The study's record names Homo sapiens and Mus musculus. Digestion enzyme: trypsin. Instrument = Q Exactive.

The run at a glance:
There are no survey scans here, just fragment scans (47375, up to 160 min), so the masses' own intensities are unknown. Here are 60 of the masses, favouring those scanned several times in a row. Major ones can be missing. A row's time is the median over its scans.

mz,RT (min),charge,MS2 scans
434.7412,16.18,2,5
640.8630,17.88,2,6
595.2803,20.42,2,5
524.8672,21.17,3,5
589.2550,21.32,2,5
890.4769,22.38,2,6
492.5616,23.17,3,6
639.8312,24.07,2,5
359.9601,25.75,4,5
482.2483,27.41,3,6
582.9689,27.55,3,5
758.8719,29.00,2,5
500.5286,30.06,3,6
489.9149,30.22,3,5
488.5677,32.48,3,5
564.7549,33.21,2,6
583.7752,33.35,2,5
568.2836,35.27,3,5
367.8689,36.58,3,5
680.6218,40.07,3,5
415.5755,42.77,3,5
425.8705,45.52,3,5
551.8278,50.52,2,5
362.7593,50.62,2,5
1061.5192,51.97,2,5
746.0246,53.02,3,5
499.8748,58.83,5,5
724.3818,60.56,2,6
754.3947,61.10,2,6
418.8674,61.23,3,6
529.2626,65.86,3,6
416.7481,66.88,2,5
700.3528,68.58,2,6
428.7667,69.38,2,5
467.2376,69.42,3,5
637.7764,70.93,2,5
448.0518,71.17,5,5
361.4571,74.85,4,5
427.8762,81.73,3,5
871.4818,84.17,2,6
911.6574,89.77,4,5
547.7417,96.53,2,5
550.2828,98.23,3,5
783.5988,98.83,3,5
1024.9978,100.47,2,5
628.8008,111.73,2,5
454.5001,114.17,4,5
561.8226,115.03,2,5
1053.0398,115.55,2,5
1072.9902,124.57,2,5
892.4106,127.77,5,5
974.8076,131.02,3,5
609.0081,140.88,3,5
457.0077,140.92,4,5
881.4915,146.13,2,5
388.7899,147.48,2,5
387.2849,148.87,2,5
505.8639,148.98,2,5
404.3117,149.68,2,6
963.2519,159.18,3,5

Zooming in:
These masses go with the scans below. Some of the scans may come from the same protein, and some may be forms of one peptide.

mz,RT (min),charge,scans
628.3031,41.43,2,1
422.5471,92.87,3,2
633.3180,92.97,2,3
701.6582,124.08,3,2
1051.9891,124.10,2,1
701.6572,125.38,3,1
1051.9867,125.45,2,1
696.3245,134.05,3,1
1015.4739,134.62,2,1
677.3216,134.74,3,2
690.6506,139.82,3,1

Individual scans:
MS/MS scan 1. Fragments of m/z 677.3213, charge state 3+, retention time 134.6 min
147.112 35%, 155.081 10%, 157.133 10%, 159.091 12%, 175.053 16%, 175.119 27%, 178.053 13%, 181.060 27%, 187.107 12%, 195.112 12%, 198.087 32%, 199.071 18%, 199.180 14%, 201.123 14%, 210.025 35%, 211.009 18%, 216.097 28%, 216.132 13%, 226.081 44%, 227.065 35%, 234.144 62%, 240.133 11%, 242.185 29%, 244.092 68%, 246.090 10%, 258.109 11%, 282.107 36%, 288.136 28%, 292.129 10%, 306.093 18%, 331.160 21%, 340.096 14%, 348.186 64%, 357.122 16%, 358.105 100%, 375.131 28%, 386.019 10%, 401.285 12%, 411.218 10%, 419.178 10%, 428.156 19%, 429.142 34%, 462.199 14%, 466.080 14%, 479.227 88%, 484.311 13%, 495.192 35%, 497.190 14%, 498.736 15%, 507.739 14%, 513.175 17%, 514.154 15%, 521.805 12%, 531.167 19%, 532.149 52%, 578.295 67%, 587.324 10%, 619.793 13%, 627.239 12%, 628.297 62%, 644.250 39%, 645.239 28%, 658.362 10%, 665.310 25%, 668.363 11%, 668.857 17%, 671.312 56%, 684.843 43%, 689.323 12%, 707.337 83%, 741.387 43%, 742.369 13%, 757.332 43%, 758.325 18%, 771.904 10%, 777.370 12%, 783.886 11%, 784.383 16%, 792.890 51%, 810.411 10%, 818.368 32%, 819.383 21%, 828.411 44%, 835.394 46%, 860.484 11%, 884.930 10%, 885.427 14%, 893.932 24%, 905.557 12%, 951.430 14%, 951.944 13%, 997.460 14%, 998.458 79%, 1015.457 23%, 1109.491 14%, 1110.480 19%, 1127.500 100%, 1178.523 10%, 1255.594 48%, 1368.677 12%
Annotated peaks:
b3-NH3 358.105
y9 1127.500
y4 479.227
y6 707.337
y8 998.458
b2 244.092
y5 578.295
y3 348.186
y2 234.144
y10²⁺ 628.297
precursor-H2O³⁺ 671.312
b5-NH3 532.149
y13²⁺ 792.890
y10 1255.594
y7 835.394
b2-H2O 226.081
y14²⁺ 828.411
b7-H2O 757.332
y11²⁺ 684.843
y12²⁺ 741.387
b6-H2O 644.250
b2-NH3 227.065
y1 147.112
b4-NH3 429.142
y7-NH3 818.368
int(LK) 242.185
a2 216.097
int(ACL) 288.136
b6-NH3 645.239
b3 375.131
y15²⁺ 893.932
b9-NH3 1015.457
y3-NH3 331.160
y9-NH3 1110.480
b5-H2O 531.167
b4-H2O 428.156
int(MAC) 306.093
b7-NH3 758.325
int(AC) 175.053
y13-NH3²⁺ 784.383
b3-H2O 357.122
b9-H2O²⁺ 507.739
y4-NH3 462.199
b8-H2O 885.427
y9-H2O 1109.491
y10-NH3²⁺ 619.793
y2-H2O 216.132
int(LLKE) 484.311
y6-H2O 689.323
y11 1368.677
y13-H2O²⁺ 783.886
int(QE) 258.109
b10-NH3 1178.523
int(YQ) 292.129
y15-H2O²⁺ 884.930
int(MACL) 419.178
int(MN) 246.090
Call: QDMACLLKEYQEVMNSK
Match confidence: 99%
Source protein: Keratin, type II cuticular Hb5 (KRT85, P78386, Homo sapiens) (or a close relative), a common contaminant

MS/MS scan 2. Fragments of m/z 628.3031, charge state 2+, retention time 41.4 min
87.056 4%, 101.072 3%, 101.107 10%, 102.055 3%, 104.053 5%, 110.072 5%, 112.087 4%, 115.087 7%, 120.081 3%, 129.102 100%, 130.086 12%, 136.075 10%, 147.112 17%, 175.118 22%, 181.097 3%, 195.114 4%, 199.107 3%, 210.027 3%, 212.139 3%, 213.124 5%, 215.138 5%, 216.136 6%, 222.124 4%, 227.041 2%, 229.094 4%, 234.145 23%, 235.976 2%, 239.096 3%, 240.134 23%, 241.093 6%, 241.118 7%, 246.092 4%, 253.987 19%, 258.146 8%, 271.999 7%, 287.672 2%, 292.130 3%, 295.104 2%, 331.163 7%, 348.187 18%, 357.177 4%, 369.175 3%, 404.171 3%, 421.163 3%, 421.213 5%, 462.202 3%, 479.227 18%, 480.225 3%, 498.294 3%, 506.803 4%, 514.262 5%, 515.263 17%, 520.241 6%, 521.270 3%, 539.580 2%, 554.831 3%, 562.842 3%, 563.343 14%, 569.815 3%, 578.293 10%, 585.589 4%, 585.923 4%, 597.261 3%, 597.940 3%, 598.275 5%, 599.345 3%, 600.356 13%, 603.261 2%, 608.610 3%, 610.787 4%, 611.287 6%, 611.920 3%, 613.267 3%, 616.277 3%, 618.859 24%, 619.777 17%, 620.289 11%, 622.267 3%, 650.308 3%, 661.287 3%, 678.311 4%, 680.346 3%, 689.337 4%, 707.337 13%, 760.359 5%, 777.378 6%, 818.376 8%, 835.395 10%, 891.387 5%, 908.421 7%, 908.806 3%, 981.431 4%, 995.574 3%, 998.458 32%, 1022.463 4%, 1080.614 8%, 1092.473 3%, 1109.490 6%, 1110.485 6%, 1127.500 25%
Relative to scan 1, this peptide measures about 774.35 Da lighter. Recurring here: that scan's y2, y3, y4, y5, y6, y7, y8 and y9.
Annotated peaks:
y1-H2O 129.102
y8 998.458
y9 1127.500
y2 234.145
b2-H2O 240.134
y4 479.227
y3 348.187
y1 147.112
y6 707.337
y1-NH3 130.086
y5 578.293
y7 835.395
a1 101.107
Y immonium 136.075
y7-NH3 818.376
b2 258.146
b7 908.421
b2-NH3 241.118
y3-NH3 331.163
y2-H2O 216.136
int(YQEV) 520.241
b9 M+1 1110.485
b9 1109.490
b6 777.378
M immonium 104.053
b7-NH3 891.387
N immonium 87.056
b8 1022.463
int(MN) 246.092
y8-NH3 981.431
b5 678.311
int(QEV) 357.177
y4-NH3 462.202
int(YQ) 292.130
b5-NH3 661.287
a5 650.308
Q immonium 101.072
b9-NH3 1092.473
E immonium 102.055
Call: KEYQEVMNSK
Match confidence: 99%
Source protein: Keratin, type II cuticular Hb5 (KRT85, P78386, Homo sapiens) (or a close relative), a common contaminant

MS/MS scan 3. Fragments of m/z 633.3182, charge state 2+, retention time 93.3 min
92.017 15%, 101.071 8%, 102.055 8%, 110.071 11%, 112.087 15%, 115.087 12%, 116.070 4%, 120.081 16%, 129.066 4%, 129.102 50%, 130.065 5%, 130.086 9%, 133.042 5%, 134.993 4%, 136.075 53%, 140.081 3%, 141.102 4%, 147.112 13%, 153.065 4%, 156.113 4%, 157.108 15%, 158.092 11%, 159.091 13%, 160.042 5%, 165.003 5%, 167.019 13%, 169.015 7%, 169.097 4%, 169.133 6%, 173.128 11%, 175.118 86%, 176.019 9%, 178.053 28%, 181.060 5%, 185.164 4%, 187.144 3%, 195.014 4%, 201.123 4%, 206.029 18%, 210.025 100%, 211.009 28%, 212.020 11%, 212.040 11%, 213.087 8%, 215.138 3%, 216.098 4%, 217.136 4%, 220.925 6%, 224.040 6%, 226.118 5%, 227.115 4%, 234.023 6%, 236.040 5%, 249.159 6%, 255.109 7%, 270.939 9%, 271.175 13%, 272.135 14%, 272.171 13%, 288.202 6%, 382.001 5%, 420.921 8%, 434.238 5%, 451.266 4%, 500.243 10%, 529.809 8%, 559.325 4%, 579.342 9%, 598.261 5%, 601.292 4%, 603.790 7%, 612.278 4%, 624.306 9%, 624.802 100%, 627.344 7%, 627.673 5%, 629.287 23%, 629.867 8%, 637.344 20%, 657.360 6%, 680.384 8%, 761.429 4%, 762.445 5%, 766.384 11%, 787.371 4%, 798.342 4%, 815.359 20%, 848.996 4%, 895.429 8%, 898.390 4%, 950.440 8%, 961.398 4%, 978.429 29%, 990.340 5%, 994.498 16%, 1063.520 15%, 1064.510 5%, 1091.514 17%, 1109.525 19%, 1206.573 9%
Annotated peaks:
precursor-NH3²⁺ 624.802
y1 175.118
Y immonium 136.075
b7 978.429
b5 629.287
b6 815.359
y4 637.344
y8 1109.525
b8 1091.514
y7 994.498
y1-H2O 157.108
R-NH3 immonium 112.087
a8 1063.520
b2 272.135
y2-NH3 271.175
W immonium 159.091
y5 766.384
y1-NH3 158.092
b4 500.243
precursor-H2O²⁺ 624.306
a7 950.440
y6 895.429
E immonium 102.055
b2-NH3 255.109
y2 288.202
y3-NH3 434.238
b6-NH3 798.342
b7-NH3 961.398
a6 787.371
y3 451.266
a5 601.292
Call: RDVEEWYIR
Match confidence: 99%

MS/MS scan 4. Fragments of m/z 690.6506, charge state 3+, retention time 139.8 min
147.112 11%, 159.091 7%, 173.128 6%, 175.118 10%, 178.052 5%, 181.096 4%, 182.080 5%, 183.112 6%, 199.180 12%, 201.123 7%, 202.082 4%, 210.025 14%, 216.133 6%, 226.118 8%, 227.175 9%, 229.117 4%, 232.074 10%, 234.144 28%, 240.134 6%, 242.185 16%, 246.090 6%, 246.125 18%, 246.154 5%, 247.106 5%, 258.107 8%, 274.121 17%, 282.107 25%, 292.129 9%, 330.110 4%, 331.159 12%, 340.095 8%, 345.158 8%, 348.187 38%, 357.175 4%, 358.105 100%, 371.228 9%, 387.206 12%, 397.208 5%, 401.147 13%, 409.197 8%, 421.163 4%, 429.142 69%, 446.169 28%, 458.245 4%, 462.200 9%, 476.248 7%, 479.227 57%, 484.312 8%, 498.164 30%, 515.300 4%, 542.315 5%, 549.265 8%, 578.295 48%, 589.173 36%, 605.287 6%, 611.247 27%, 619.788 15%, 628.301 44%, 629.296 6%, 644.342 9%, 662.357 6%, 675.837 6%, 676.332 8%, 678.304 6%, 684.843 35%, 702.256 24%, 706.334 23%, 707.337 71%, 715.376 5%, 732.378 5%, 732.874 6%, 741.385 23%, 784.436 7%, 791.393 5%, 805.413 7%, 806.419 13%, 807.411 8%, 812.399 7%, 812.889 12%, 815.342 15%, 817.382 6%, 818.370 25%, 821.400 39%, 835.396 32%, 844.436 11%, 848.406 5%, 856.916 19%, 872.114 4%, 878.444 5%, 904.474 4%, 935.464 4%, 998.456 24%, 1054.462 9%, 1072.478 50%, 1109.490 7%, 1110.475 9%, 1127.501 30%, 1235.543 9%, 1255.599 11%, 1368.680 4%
Relative to scan 1, the neutral mass is about 39.99 Da heavier. Recurring here: that scan's y7, y8, y9, y10, y10²⁺, y11, y11²⁺ and y12²⁺.
Annotated peaks:
b3 358.105
y6 707.337
b4 429.142
y4 479.227
b9 1072.478
y5 578.295
y10²⁺ 628.301
y13²⁺ 821.400
y3 348.187
b5 589.173
y11²⁺ 684.843
y7 835.396
y9 1127.501
y2 234.144
y7-NH3 818.370
b6 702.256
y8 998.456
y12²⁺ 741.385
y14²⁺ 856.916
int(C[+57.0215]L-CO) 246.125
int(C[+57.0215]L) 274.121
int(LK) 242.185
y10-NH3²⁺ 619.788
b7 815.342
a4 401.147
y3-NH3 331.159
int(LL-CO) 199.180
y13-NH3²⁺ 812.889
int(C[+57.0215]LL) 387.206
y10 1255.599
y1 147.112
int(AC[+57.0215]) 232.074
int(LL) 227.175
y9-NH3 1110.475
b9-H2O 1054.462
int(LKE) 371.228
b10 1235.543
y4-NH3 462.200
int(YQ) 292.129
int(QE) 258.107
y11-NH3²⁺ 676.332
y7-H2O²⁺ 409.197
b3-H2O 340.095
int(AC[+57.0215]L) 345.158
int(LLKE) 484.312
int(KEYQ) 549.265
int(EV-CO) 201.123
y13-H2O²⁺ 812.399
y9-H2O 1109.490
y7-H2O 817.382
y12-NH3²⁺ 732.874
y11-H2O²⁺ 675.837
y2-H2O 216.133
int(MN) 246.090
y14-NH3²⁺ 848.406
y12-H2O²⁺ 732.378
y11 1368.680
int(C[+57.0215]LLK) 515.300
int(EV) 229.117
a3 330.110
int(NS) 202.082
int(AC[+57.0215]LL) 458.245
int(QEV) 357.175
Call: [-17.0265]-QDMAC[+57.0215]LLKEYQEVMNSK
Match confidence: 99%
Source protein: Keratin, type II cuticular Hb5 (KRT85, P78386, Homo sapiens) (or a close relative), a common contaminant

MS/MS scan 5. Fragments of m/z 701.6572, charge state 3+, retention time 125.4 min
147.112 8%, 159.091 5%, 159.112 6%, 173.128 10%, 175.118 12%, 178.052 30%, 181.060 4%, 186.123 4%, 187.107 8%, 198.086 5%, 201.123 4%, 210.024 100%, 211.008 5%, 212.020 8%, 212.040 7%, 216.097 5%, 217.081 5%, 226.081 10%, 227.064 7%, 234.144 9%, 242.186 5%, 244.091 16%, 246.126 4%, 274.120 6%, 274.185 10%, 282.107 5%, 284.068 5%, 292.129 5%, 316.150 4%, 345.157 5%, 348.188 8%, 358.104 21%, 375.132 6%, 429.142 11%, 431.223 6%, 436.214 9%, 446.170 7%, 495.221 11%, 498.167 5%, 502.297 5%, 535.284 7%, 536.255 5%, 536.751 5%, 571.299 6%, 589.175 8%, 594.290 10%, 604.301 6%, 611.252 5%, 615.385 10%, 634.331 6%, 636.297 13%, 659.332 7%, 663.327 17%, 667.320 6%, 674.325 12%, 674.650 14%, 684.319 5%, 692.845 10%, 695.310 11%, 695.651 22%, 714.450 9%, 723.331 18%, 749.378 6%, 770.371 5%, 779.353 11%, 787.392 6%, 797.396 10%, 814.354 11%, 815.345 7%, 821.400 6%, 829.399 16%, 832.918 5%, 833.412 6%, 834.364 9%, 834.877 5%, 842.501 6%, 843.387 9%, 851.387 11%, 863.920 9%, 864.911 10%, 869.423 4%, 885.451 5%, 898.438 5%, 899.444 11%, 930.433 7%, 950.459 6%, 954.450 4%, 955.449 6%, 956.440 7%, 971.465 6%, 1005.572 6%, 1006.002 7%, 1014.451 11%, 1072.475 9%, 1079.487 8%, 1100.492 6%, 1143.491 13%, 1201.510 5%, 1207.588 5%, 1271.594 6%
Relative to scan 1, this peptide measures about 73.01 Da heavier. Recurring here: scan 1's b2, b3, y1, y2 and y3. Moved by the same mass, divided by the ion's charge: scan 1's y13²⁺ to 829.399, y14²⁺ to 864.911, y15²⁺ to 930.433.
Annotated peaks:
precursor-H2O³⁺ 695.651
b3-NH3 358.104
y6 723.331
y13²⁺ 829.399
b2 244.091
y9 1143.491
y10²⁺ 636.297
y8 1014.451
b7-H2O 814.354
y4 495.221
y7 851.387
b4-NH3 429.142
y13-CH4SO²⁺ 797.396
b2-H2O 226.081
y11²⁺ 692.845
y5 594.290
y14²⁺ 864.911
b9-NH3 1072.475
y2 234.144
y7-NH3 834.364
b5-NH3 589.175
y1 147.112
y3 348.188
b4 446.170
y15²⁺ 930.433
b7-NH3 815.345
y6-CH4SO 659.332
b2-NH3 227.064
y7-CH4SO 787.392
y10-CH4SO²⁺ 604.301
y12²⁺ 749.378
b3 375.132
y10 1271.594
y4-CH4SO 431.223
y8-CH4SO 950.459
b9-H2O²⁺ M+1 536.751
a2 216.097
y14-CH4SO²⁺ 832.918
y10-CH4SO 1207.588
int(AC[+57.0215]L) 345.157
b9-H2O²⁺ 536.255
y15-CH4SO²⁺ 898.438
Call: QDMAC[+57.0215]LLKEYQEVM[+15.9949]NSK
Match confidence: 99%
Source protein: Keratin, type II cuticular Hb5 (KRT85, P78386, Homo sapiens) (or a close relative), a common contaminant
Likely also present: SDLERQNQEYQVLLDVR/3 at m/z 702.36, with y1 175.118, y2 274.185, b3 316.150, y4 502.297, y6 714.450, y7 842.501, b7 843.387, y8 1005.572, b9 1100.492

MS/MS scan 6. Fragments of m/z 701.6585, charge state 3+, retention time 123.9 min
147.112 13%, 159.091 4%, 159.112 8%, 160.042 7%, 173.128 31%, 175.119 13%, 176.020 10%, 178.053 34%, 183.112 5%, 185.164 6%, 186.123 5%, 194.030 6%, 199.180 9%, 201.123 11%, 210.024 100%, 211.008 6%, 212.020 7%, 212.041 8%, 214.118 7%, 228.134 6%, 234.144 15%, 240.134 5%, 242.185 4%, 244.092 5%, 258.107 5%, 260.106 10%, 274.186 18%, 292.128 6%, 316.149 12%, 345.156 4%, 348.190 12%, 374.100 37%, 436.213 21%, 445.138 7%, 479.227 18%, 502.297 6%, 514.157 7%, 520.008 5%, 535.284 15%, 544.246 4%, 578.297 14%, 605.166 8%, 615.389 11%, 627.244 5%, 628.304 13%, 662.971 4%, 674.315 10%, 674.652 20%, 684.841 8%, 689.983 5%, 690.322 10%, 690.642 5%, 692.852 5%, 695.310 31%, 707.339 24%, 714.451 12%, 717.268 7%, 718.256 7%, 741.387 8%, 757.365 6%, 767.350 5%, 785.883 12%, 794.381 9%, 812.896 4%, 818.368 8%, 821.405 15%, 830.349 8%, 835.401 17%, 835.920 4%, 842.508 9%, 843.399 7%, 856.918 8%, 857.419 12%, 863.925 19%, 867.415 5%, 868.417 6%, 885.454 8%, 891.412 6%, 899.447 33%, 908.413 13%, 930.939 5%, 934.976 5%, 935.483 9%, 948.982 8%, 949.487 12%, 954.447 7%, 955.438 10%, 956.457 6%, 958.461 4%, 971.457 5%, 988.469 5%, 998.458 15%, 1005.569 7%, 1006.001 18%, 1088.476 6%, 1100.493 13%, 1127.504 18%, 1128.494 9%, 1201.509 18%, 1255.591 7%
Same precursor as scan 5. A modification may sit on another residue here, which would move the fragments between the two sites. Shared peaks include that scan's b2, y1, y2 and y3.
Annotated peaks:
b3-NH3 374.100
y6 707.339
y4 479.227
y9 1127.504
y7 835.401
y2 234.144
y13²⁺ 821.405
y8 998.458
y5 578.297
y1 147.112
y10²⁺ 628.304
y3 348.190
y14²⁺ M+1 857.419
y6-NH3 690.322
b7-H2O 830.349
y11²⁺ 684.841
y7-NH3 818.368
b5-NH3 605.166
y14²⁺ 856.918
y12²⁺ 741.387
b6-H2O 717.268
y10 1255.591
b6-NH3 718.256
b4-NH3 445.138
b9-NH3 1088.476
b2 244.092
b9-H2O²⁺ 544.246
y13-NH3²⁺ 812.896
int(AC[+57.0215]L) 345.156
Call: QDM[+15.9949]AC[+57.0215]LLKEYQEVMNSK
Match confidence: 99%
Source protein: Keratin, type II cuticular Hb5 (KRT85, P78386, Homo sapiens) (or a close relative), a common contaminant
Likely also present: SDLERQNQEYQVLLDVR/3 at m/z 702.36, with y1 175.119, y2 274.186, b3 316.149, y4 502.297, y6 714.451, y7 842.508, b7 843.399, b8 971.457, y8 1005.569, b9 1100.493

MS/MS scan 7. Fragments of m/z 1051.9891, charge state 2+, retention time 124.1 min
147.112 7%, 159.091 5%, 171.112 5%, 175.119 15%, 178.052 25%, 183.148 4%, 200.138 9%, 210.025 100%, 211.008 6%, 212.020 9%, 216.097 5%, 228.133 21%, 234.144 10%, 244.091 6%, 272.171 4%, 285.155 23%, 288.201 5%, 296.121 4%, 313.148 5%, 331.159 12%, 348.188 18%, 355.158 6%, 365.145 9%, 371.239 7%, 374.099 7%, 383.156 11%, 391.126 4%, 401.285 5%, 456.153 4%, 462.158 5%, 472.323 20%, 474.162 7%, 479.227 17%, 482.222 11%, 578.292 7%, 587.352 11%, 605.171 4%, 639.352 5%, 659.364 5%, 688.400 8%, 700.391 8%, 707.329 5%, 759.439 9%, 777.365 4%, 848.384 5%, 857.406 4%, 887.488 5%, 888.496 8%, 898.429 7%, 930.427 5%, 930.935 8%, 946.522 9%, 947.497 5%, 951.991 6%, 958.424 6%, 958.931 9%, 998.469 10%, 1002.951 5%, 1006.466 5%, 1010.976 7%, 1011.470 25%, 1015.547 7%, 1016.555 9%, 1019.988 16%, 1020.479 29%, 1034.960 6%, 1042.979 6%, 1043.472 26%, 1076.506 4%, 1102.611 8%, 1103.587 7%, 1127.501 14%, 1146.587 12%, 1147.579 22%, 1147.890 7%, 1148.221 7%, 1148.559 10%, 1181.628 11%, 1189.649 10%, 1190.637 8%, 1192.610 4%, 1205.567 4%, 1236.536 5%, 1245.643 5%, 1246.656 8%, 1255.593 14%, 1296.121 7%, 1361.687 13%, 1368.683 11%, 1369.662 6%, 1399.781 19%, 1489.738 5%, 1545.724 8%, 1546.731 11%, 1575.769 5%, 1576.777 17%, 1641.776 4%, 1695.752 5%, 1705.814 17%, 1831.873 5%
Same neutral mass as scan 6, at another charge and at about the same time. The peaks in common include that scan's y2, y3, y4, y5, y6, y8, y9 and y10.
Annotated peaks:
precursor-NH3²⁺ 1043.472
y3 348.188
y4 479.227
y9 1127.501
y10 1255.593
y3-NH3 331.159
y11 1368.683
y8 998.469
y2 234.144
y15²⁺ M+1 930.935
b3-NH3 374.099
y1 147.112
y5 578.292
precursor-H2O²⁺ 1042.979
b2 244.091
y6 707.329
y15²⁺ 930.427
a2 216.097
b4 462.158
b5-NH3 605.171
y13 1641.776
b3 391.126
Call: QDM[+15.9949]AC[+57.0215]LLKEYQEVMNSK
Match confidence: 90%
Source protein: Keratin, type II cuticular Hb5 (KRT85, P78386, Homo sapiens) (or a close relative), a common contaminant

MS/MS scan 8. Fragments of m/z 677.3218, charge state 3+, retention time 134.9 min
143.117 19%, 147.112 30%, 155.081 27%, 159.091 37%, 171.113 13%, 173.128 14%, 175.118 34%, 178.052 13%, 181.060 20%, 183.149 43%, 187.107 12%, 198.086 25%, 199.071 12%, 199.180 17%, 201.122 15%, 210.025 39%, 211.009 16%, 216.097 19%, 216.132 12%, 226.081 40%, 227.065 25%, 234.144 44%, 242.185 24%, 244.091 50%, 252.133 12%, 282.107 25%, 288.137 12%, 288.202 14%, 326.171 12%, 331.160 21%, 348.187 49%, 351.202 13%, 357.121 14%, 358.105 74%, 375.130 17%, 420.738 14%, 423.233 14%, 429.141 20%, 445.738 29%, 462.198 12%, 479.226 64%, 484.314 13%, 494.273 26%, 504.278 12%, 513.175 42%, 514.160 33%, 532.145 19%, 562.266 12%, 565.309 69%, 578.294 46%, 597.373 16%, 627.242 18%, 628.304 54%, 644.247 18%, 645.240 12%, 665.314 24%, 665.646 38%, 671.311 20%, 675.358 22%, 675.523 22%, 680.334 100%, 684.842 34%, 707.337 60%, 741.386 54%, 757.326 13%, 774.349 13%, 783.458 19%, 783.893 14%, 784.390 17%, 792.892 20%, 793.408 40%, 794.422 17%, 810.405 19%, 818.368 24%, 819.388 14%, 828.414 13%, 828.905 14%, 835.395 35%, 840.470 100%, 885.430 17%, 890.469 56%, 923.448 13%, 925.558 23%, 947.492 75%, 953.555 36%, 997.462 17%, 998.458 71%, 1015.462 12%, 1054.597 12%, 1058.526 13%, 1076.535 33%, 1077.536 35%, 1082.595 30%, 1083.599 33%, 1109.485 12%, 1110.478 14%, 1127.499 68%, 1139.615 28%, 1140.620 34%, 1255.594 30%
Same precursor as scan 1 and at about the same time. Shared peaks include that scan's y8, y9, y10, y10²⁺, y11²⁺, y12²⁺, y13²⁺ and y14²⁺.
Annotated peaks:
b3-NH3 358.105
y8 998.458
y9 1127.499
y4 479.226
y6 707.337
y10²⁺ 628.304
y12²⁺ 741.386
b2 244.091
y3 348.187
y5 578.294
y2 234.144
b2-H2O 226.081
y7 835.395
y11²⁺ 684.842
y10 1255.594
y1 147.112
b2-NH3 227.065
int(LK) 242.185
y7-NH3 818.368
y3-NH3 331.160
precursor-H2O³⁺ 671.311
b4-NH3 429.141
y13²⁺ 792.892
a2 216.097
b6-H2O 644.247
b3 375.130
b8-H2O 885.430
y9-NH3 1110.478
b3-H2O 357.121
y14²⁺ 828.414
int(LLKE) 484.314
y4-NH3 462.198
b6-NH3 645.240
b9-NH3 1015.462
y9-H2O 1109.485
y2-H2O 216.132
int(ACL) 288.137
Call: QDMACLLKEYQEVMNSK
Match confidence: 99%
Source protein: Keratin, type II cuticular Hb5 (KRT85, P78386, Homo sapiens) (or a close relative), a common contaminant

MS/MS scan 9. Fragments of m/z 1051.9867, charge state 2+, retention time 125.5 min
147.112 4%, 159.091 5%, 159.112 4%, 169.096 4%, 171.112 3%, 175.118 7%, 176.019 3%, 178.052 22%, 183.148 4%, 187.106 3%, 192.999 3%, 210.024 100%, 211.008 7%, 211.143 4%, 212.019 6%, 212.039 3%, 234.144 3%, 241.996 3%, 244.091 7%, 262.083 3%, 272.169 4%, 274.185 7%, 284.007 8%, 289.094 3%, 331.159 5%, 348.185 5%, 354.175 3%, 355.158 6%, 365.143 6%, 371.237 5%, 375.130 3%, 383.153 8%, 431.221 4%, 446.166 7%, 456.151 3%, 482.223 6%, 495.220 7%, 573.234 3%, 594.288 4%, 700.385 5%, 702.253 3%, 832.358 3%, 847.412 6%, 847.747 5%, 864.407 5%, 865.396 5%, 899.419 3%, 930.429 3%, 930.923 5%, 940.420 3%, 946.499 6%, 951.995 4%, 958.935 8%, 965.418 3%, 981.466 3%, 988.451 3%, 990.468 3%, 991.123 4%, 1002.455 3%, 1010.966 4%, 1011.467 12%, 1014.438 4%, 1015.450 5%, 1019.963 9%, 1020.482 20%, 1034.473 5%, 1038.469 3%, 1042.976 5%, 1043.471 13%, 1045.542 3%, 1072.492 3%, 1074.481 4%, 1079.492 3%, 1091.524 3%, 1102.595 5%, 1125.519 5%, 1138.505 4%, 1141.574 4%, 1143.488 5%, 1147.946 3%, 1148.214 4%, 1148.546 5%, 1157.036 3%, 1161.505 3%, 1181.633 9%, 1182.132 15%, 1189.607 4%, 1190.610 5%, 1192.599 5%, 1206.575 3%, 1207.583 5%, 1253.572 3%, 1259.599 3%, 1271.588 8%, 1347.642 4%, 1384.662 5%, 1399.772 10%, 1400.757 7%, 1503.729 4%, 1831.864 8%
Same precursor as scan 7. A modification may sit on another residue here, which would move the fragments between the two sites. Shared peaks include scan 7's b2, y1, y2, y3 and y15²⁺.
Annotated peaks:
precursor-NH3²⁺ 1043.471
y10 1271.588
b4 446.166
y4 495.220
b2 244.091
y9 1143.488
y8 M+1 1015.450
precursor-H2O²⁺ 1042.976
y3-NH3 331.159
y11 1384.662
y10-CH4SO 1207.583
y3 348.185
y15²⁺ M+1 930.923
y5 594.288
y1 147.112
y4-CH4SO 431.221
y8 1014.438
y10-H2O 1253.572
y2 234.144
b6-NH3 702.253
b7 832.358
y9-CH4SO 1079.492
b3 375.130
y15²⁺ 930.429
Call: QDMAC[+57.0215]LLKEYQEVM[+15.9949]NSK
Match confidence: 98%
Source protein: Keratin, type II cuticular Hb5 (KRT85, P78386, Homo sapiens) (or a close relative), a common contaminant

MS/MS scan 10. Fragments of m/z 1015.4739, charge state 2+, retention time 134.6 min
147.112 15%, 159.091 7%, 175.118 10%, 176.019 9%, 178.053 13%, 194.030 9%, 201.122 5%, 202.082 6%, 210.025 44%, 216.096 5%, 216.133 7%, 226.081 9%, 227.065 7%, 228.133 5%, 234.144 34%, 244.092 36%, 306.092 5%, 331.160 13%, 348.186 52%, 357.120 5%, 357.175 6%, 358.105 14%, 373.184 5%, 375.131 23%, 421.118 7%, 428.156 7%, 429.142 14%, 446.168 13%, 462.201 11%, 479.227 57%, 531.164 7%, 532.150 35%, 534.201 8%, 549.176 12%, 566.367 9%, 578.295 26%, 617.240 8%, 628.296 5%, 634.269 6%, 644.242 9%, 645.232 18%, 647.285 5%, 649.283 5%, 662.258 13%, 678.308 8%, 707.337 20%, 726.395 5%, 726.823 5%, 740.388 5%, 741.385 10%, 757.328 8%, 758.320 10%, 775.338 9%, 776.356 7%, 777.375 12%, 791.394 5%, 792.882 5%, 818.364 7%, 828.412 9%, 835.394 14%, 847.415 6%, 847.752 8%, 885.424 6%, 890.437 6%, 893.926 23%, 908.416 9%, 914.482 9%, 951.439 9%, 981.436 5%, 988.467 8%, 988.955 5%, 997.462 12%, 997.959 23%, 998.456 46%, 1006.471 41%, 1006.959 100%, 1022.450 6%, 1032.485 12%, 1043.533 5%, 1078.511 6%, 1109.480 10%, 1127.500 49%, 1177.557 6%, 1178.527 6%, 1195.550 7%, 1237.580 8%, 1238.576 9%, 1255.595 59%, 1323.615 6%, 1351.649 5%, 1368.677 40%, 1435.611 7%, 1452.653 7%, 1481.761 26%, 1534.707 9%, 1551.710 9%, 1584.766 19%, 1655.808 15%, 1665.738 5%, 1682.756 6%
Same neutral mass as scan 1, in a different charge state and at about the same time. Shared peaks include that scan's y9, y10, y10²⁺, y11, y12²⁺, y13²⁺, y14²⁺ and y15²⁺.
Annotated peaks:
precursor-NH3²⁺ 1006.959
y10 1255.595
y4 479.227
y3 348.186
y9 1127.500
y8 998.456
precursor-H2O²⁺ 1006.471
y11 1368.677
b2 244.092
b5-NH3 532.150
y2 234.144
y5 578.295
y12 1481.761
b3 375.131
y15²⁺ 893.926
y6 707.337
y13 1584.766
b6-NH3 645.232
y1 147.112
y14 1655.808
y7 835.394
b4-NH3 429.142
b3-NH3 358.105
b6 662.258
b4 446.168
y3-NH3 331.160
b9 1032.485
b5 549.176
y4-NH3 462.201
y9-H2O 1109.480
y12²⁺ 741.385
b7-NH3 758.320
b2-H2O 226.081
y16²⁺ 951.439
y14²⁺ 828.412
b13 1551.710
b7 775.338
y10-NH3 1238.576
y10-H2O 1237.580
b7-H2O 757.328
y2-H2O 216.133
b12-NH3 1435.611
b5-H2O 531.164
int(DMAC) 421.118
y7-NH3 818.364
b2-NH3 227.065
b10 1195.550
b12 1452.653
b4-H2O 428.156
b13²⁺ 776.356
int(NS) 202.082
int(QEV) 357.175
b14 1682.756
a6 634.269
b8-H2O 885.424
b10-NH3 1178.527
int(MAC) 306.092
b12²⁺ 726.823
b14-NH3 1665.738
y13²⁺ 792.882
b3-H2O 357.120
y11-NH3 1351.649
y8-NH3 981.436
y10²⁺ 628.296
a2 216.096
Call: QDMACLLKEYQEVMNSK
Match confidence: 99%
Source protein: Keratin, type II cuticular Hb5 (KRT85, P78386, Homo sapiens) (or a close relative), a common contaminant

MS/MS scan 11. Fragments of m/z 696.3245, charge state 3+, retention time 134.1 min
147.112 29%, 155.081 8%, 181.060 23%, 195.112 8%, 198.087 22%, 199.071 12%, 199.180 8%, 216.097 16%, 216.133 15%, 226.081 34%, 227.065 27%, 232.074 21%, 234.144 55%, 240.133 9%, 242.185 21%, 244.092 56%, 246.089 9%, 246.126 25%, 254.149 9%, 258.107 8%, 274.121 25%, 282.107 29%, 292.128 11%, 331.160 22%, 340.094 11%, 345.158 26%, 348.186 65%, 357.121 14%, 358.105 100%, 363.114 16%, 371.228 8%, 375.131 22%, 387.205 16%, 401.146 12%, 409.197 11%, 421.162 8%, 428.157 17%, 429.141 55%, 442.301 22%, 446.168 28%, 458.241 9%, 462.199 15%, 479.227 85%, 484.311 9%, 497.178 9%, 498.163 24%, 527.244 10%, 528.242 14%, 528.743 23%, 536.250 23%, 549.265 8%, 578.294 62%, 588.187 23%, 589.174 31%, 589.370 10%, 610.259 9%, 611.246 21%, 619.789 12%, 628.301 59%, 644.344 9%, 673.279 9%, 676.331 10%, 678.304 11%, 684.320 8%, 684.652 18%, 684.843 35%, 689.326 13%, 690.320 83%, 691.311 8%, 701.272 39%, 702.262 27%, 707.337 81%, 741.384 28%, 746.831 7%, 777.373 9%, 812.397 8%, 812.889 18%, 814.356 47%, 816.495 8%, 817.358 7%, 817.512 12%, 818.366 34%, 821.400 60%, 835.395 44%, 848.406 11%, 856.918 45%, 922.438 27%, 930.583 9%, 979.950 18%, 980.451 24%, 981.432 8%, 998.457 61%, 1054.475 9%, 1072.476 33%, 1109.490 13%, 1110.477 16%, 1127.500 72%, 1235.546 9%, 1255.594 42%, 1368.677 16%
Against scan 8, this peptide measures about 57.01 Da heavier. Shared peaks include scan 8's y6, y7, y8, y9, y10, y10²⁺, y11²⁺ and y12²⁺. Moved by the same mass, divided by the ion's charge: scan 8's y13²⁺ to 821.400, y14²⁺ to 856.918.
Annotated peaks:
b3-NH3 358.105
y4 479.227
precursor-H2O³⁺ 690.320
y6 707.337
y9 1127.500
y3 348.186
y5 578.294
y8 998.457
y13²⁺ 821.400
y10²⁺ 628.301
b2 244.092
y2 234.144
b4-NH3 429.141
b7-H2O 814.356
y14²⁺ 856.918
y7 835.395
y10 1255.594
b6-H2O 701.272
y11²⁺ 684.843
y7-NH3 818.366
b2-H2O 226.081
b9-NH3 1072.476
b5-NH3 589.174
y1 147.112
y12²⁺ 741.384
b4 446.168
b6-NH3 702.262
y15²⁺ 922.438
b2-NH3 227.065
int(AC[+57.0215]L) 345.158
int(C[+57.0215]L) 274.121
int(C[+57.0215]L-CO) 246.126
y8-H2O 980.451
b5-H2O 588.187
b9-H2O²⁺ 536.250
y3-NH3 331.160
b3 375.131
int(AC[+57.0215]) 232.074
int(LK) 242.185
y16²⁺ 979.950
y13-NH3²⁺ 812.889
b4-H2O 428.157
y11 1368.677
a2 216.097
int(C[+57.0215]LL) 387.205
y9-NH3 1110.477
int(MAC[+57.0215]) 363.114
y2-H2O 216.133
y4-NH3 462.199
b3-H2O 357.121
y6-H2O 689.326
y9-H2O 1109.490
y10-NH3²⁺ 619.789
int(YQ) 292.128
y14-NH3²⁺ 848.406
y7-H2O²⁺ 409.197
y11-NH3²⁺ 676.331
int(LLKE) 484.311
int(MN) 246.089
b10-NH3 1235.546
int(AC[+57.0215]LL) 458.241
int(LKE) 371.228
int(QE) 258.107
y8-NH3 981.432
y13-H2O²⁺ 812.397
int(KEYQ) 549.265
Call: QDMAC[+57.0215]LLKEYQEVMNSK
Match confidence: 99%
Source protein: Keratin, type II cuticular Hb5 (KRT85, P78386, Homo sapiens) (or a close relative), a common contaminant

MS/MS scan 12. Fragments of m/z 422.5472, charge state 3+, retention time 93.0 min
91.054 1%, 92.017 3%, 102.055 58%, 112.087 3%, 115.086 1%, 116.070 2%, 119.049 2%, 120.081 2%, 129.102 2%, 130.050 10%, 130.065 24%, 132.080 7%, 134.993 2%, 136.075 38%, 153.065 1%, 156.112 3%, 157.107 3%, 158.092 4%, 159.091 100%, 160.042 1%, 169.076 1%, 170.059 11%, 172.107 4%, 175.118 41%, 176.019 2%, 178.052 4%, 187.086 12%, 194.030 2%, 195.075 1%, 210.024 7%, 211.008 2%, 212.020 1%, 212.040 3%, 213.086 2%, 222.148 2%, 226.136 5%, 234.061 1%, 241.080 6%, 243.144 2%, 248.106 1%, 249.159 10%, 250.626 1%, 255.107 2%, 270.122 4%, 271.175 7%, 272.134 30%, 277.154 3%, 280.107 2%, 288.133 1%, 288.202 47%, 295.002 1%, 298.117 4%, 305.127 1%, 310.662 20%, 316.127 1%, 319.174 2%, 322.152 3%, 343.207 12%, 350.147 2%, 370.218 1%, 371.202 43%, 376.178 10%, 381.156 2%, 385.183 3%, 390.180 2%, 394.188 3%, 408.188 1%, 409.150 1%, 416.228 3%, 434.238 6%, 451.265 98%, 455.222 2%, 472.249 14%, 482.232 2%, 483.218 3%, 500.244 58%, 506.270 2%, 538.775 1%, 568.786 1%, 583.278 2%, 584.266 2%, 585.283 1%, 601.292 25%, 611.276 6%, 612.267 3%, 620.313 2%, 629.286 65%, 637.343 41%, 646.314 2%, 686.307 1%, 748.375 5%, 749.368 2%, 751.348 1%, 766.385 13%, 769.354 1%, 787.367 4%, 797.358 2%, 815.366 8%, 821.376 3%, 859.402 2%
Same neutral mass as scan 3, at another charge and at about the same time. The peaks in common include that scan's b4, b5, b6, y1, y2, y3, y4 and y5.
Annotated peaks:
W immonium 159.091
y3 451.265
b5 629.286
E immonium 102.055
b4 500.244
y2 288.202
b3 371.202
y4 637.343
y1 175.118
Y immonium 136.075
b2 272.134
a5 601.292
y4-NH3²⁺ 310.662
a4 472.249
y5 766.385
a3 343.207
int(YI-CO) 249.159
b6 815.366
y2-NH3 271.175
b5-H2O 611.276
y3-NH3 434.238
y3²⁺ 226.136
y5-H2O 748.375
a6 787.367
int(EW-H2O) 298.117
y1-NH3 158.092
int(YI) 277.154
int(WY-CO) 322.152
b4-NH3 483.218
R-NH3 immonium 112.087
y1-H2O 157.107
b2-NH3 255.107
int(WY) 350.147
y4-NH3 620.313
b6-H2O 797.358
y4²⁺ 319.174
b4-H2O 482.232
b4²⁺ 250.626
int(EW-CO) 288.133
b6²⁺ 408.188
int(EW) 316.127
Call: RDVEEWYIR
Match confidence: 99%

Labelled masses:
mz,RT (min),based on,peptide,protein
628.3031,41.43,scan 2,KEYQEVMNSK,"KRT85 of Homo sapiens (or a close relative), a contaminant"
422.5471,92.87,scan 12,RDVEEWYIR,-
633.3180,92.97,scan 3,RDVEEWYIR,-
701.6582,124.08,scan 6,QDM[+15.9949]AC[+57.0215]LLKEYQEVMNSK,"KRT85 of Homo sapiens (or a close relative), a contaminant"
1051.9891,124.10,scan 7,QDM[+15.9949]AC[+57.0215]LLKEYQEVMNSK,"KRT85 of Homo sapiens (or a close relative), a contaminant"
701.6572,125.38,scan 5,QDMAC[+57.0215]LLKEYQEVM[+15.9949]NSK,"KRT85 of Homo sapiens (or a close relative), a contaminant"
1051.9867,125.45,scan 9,QDMAC[+57.0215]LLKEYQEVM[+15.9949]NSK,"KRT85 of Homo sapiens (or a close relative), a contaminant"
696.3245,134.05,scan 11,QDMAC[+57.0215]LLKEYQEVMNSK,"KRT85 of Homo sapiens (or a close relative), a contaminant"
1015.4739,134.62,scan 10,QDMACLLKEYQEVMNSK,"KRT85 of Homo sapiens (or a close relative), a contaminant"
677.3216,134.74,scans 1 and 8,QDMACLLKEYQEVMNSK,"KRT85 of Homo sapiens (or a close relative), a contaminant"
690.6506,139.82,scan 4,[-17.0265]-QDMAC[+57.0215]LLKEYQEVMNSK,"KRT85 of Homo sapiens (or a close relative), a contaminant"

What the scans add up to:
- Scans 1, 2, 4, 5, 6, 7, 8, 9, 10 and 11: 2 peptides of Keratin, type II cuticular Hb5 (KRT85, P78386, Homo sapiens), a common contaminant. These scans cover residues 397-413 of its 507 residues. Each could also come from a close relative.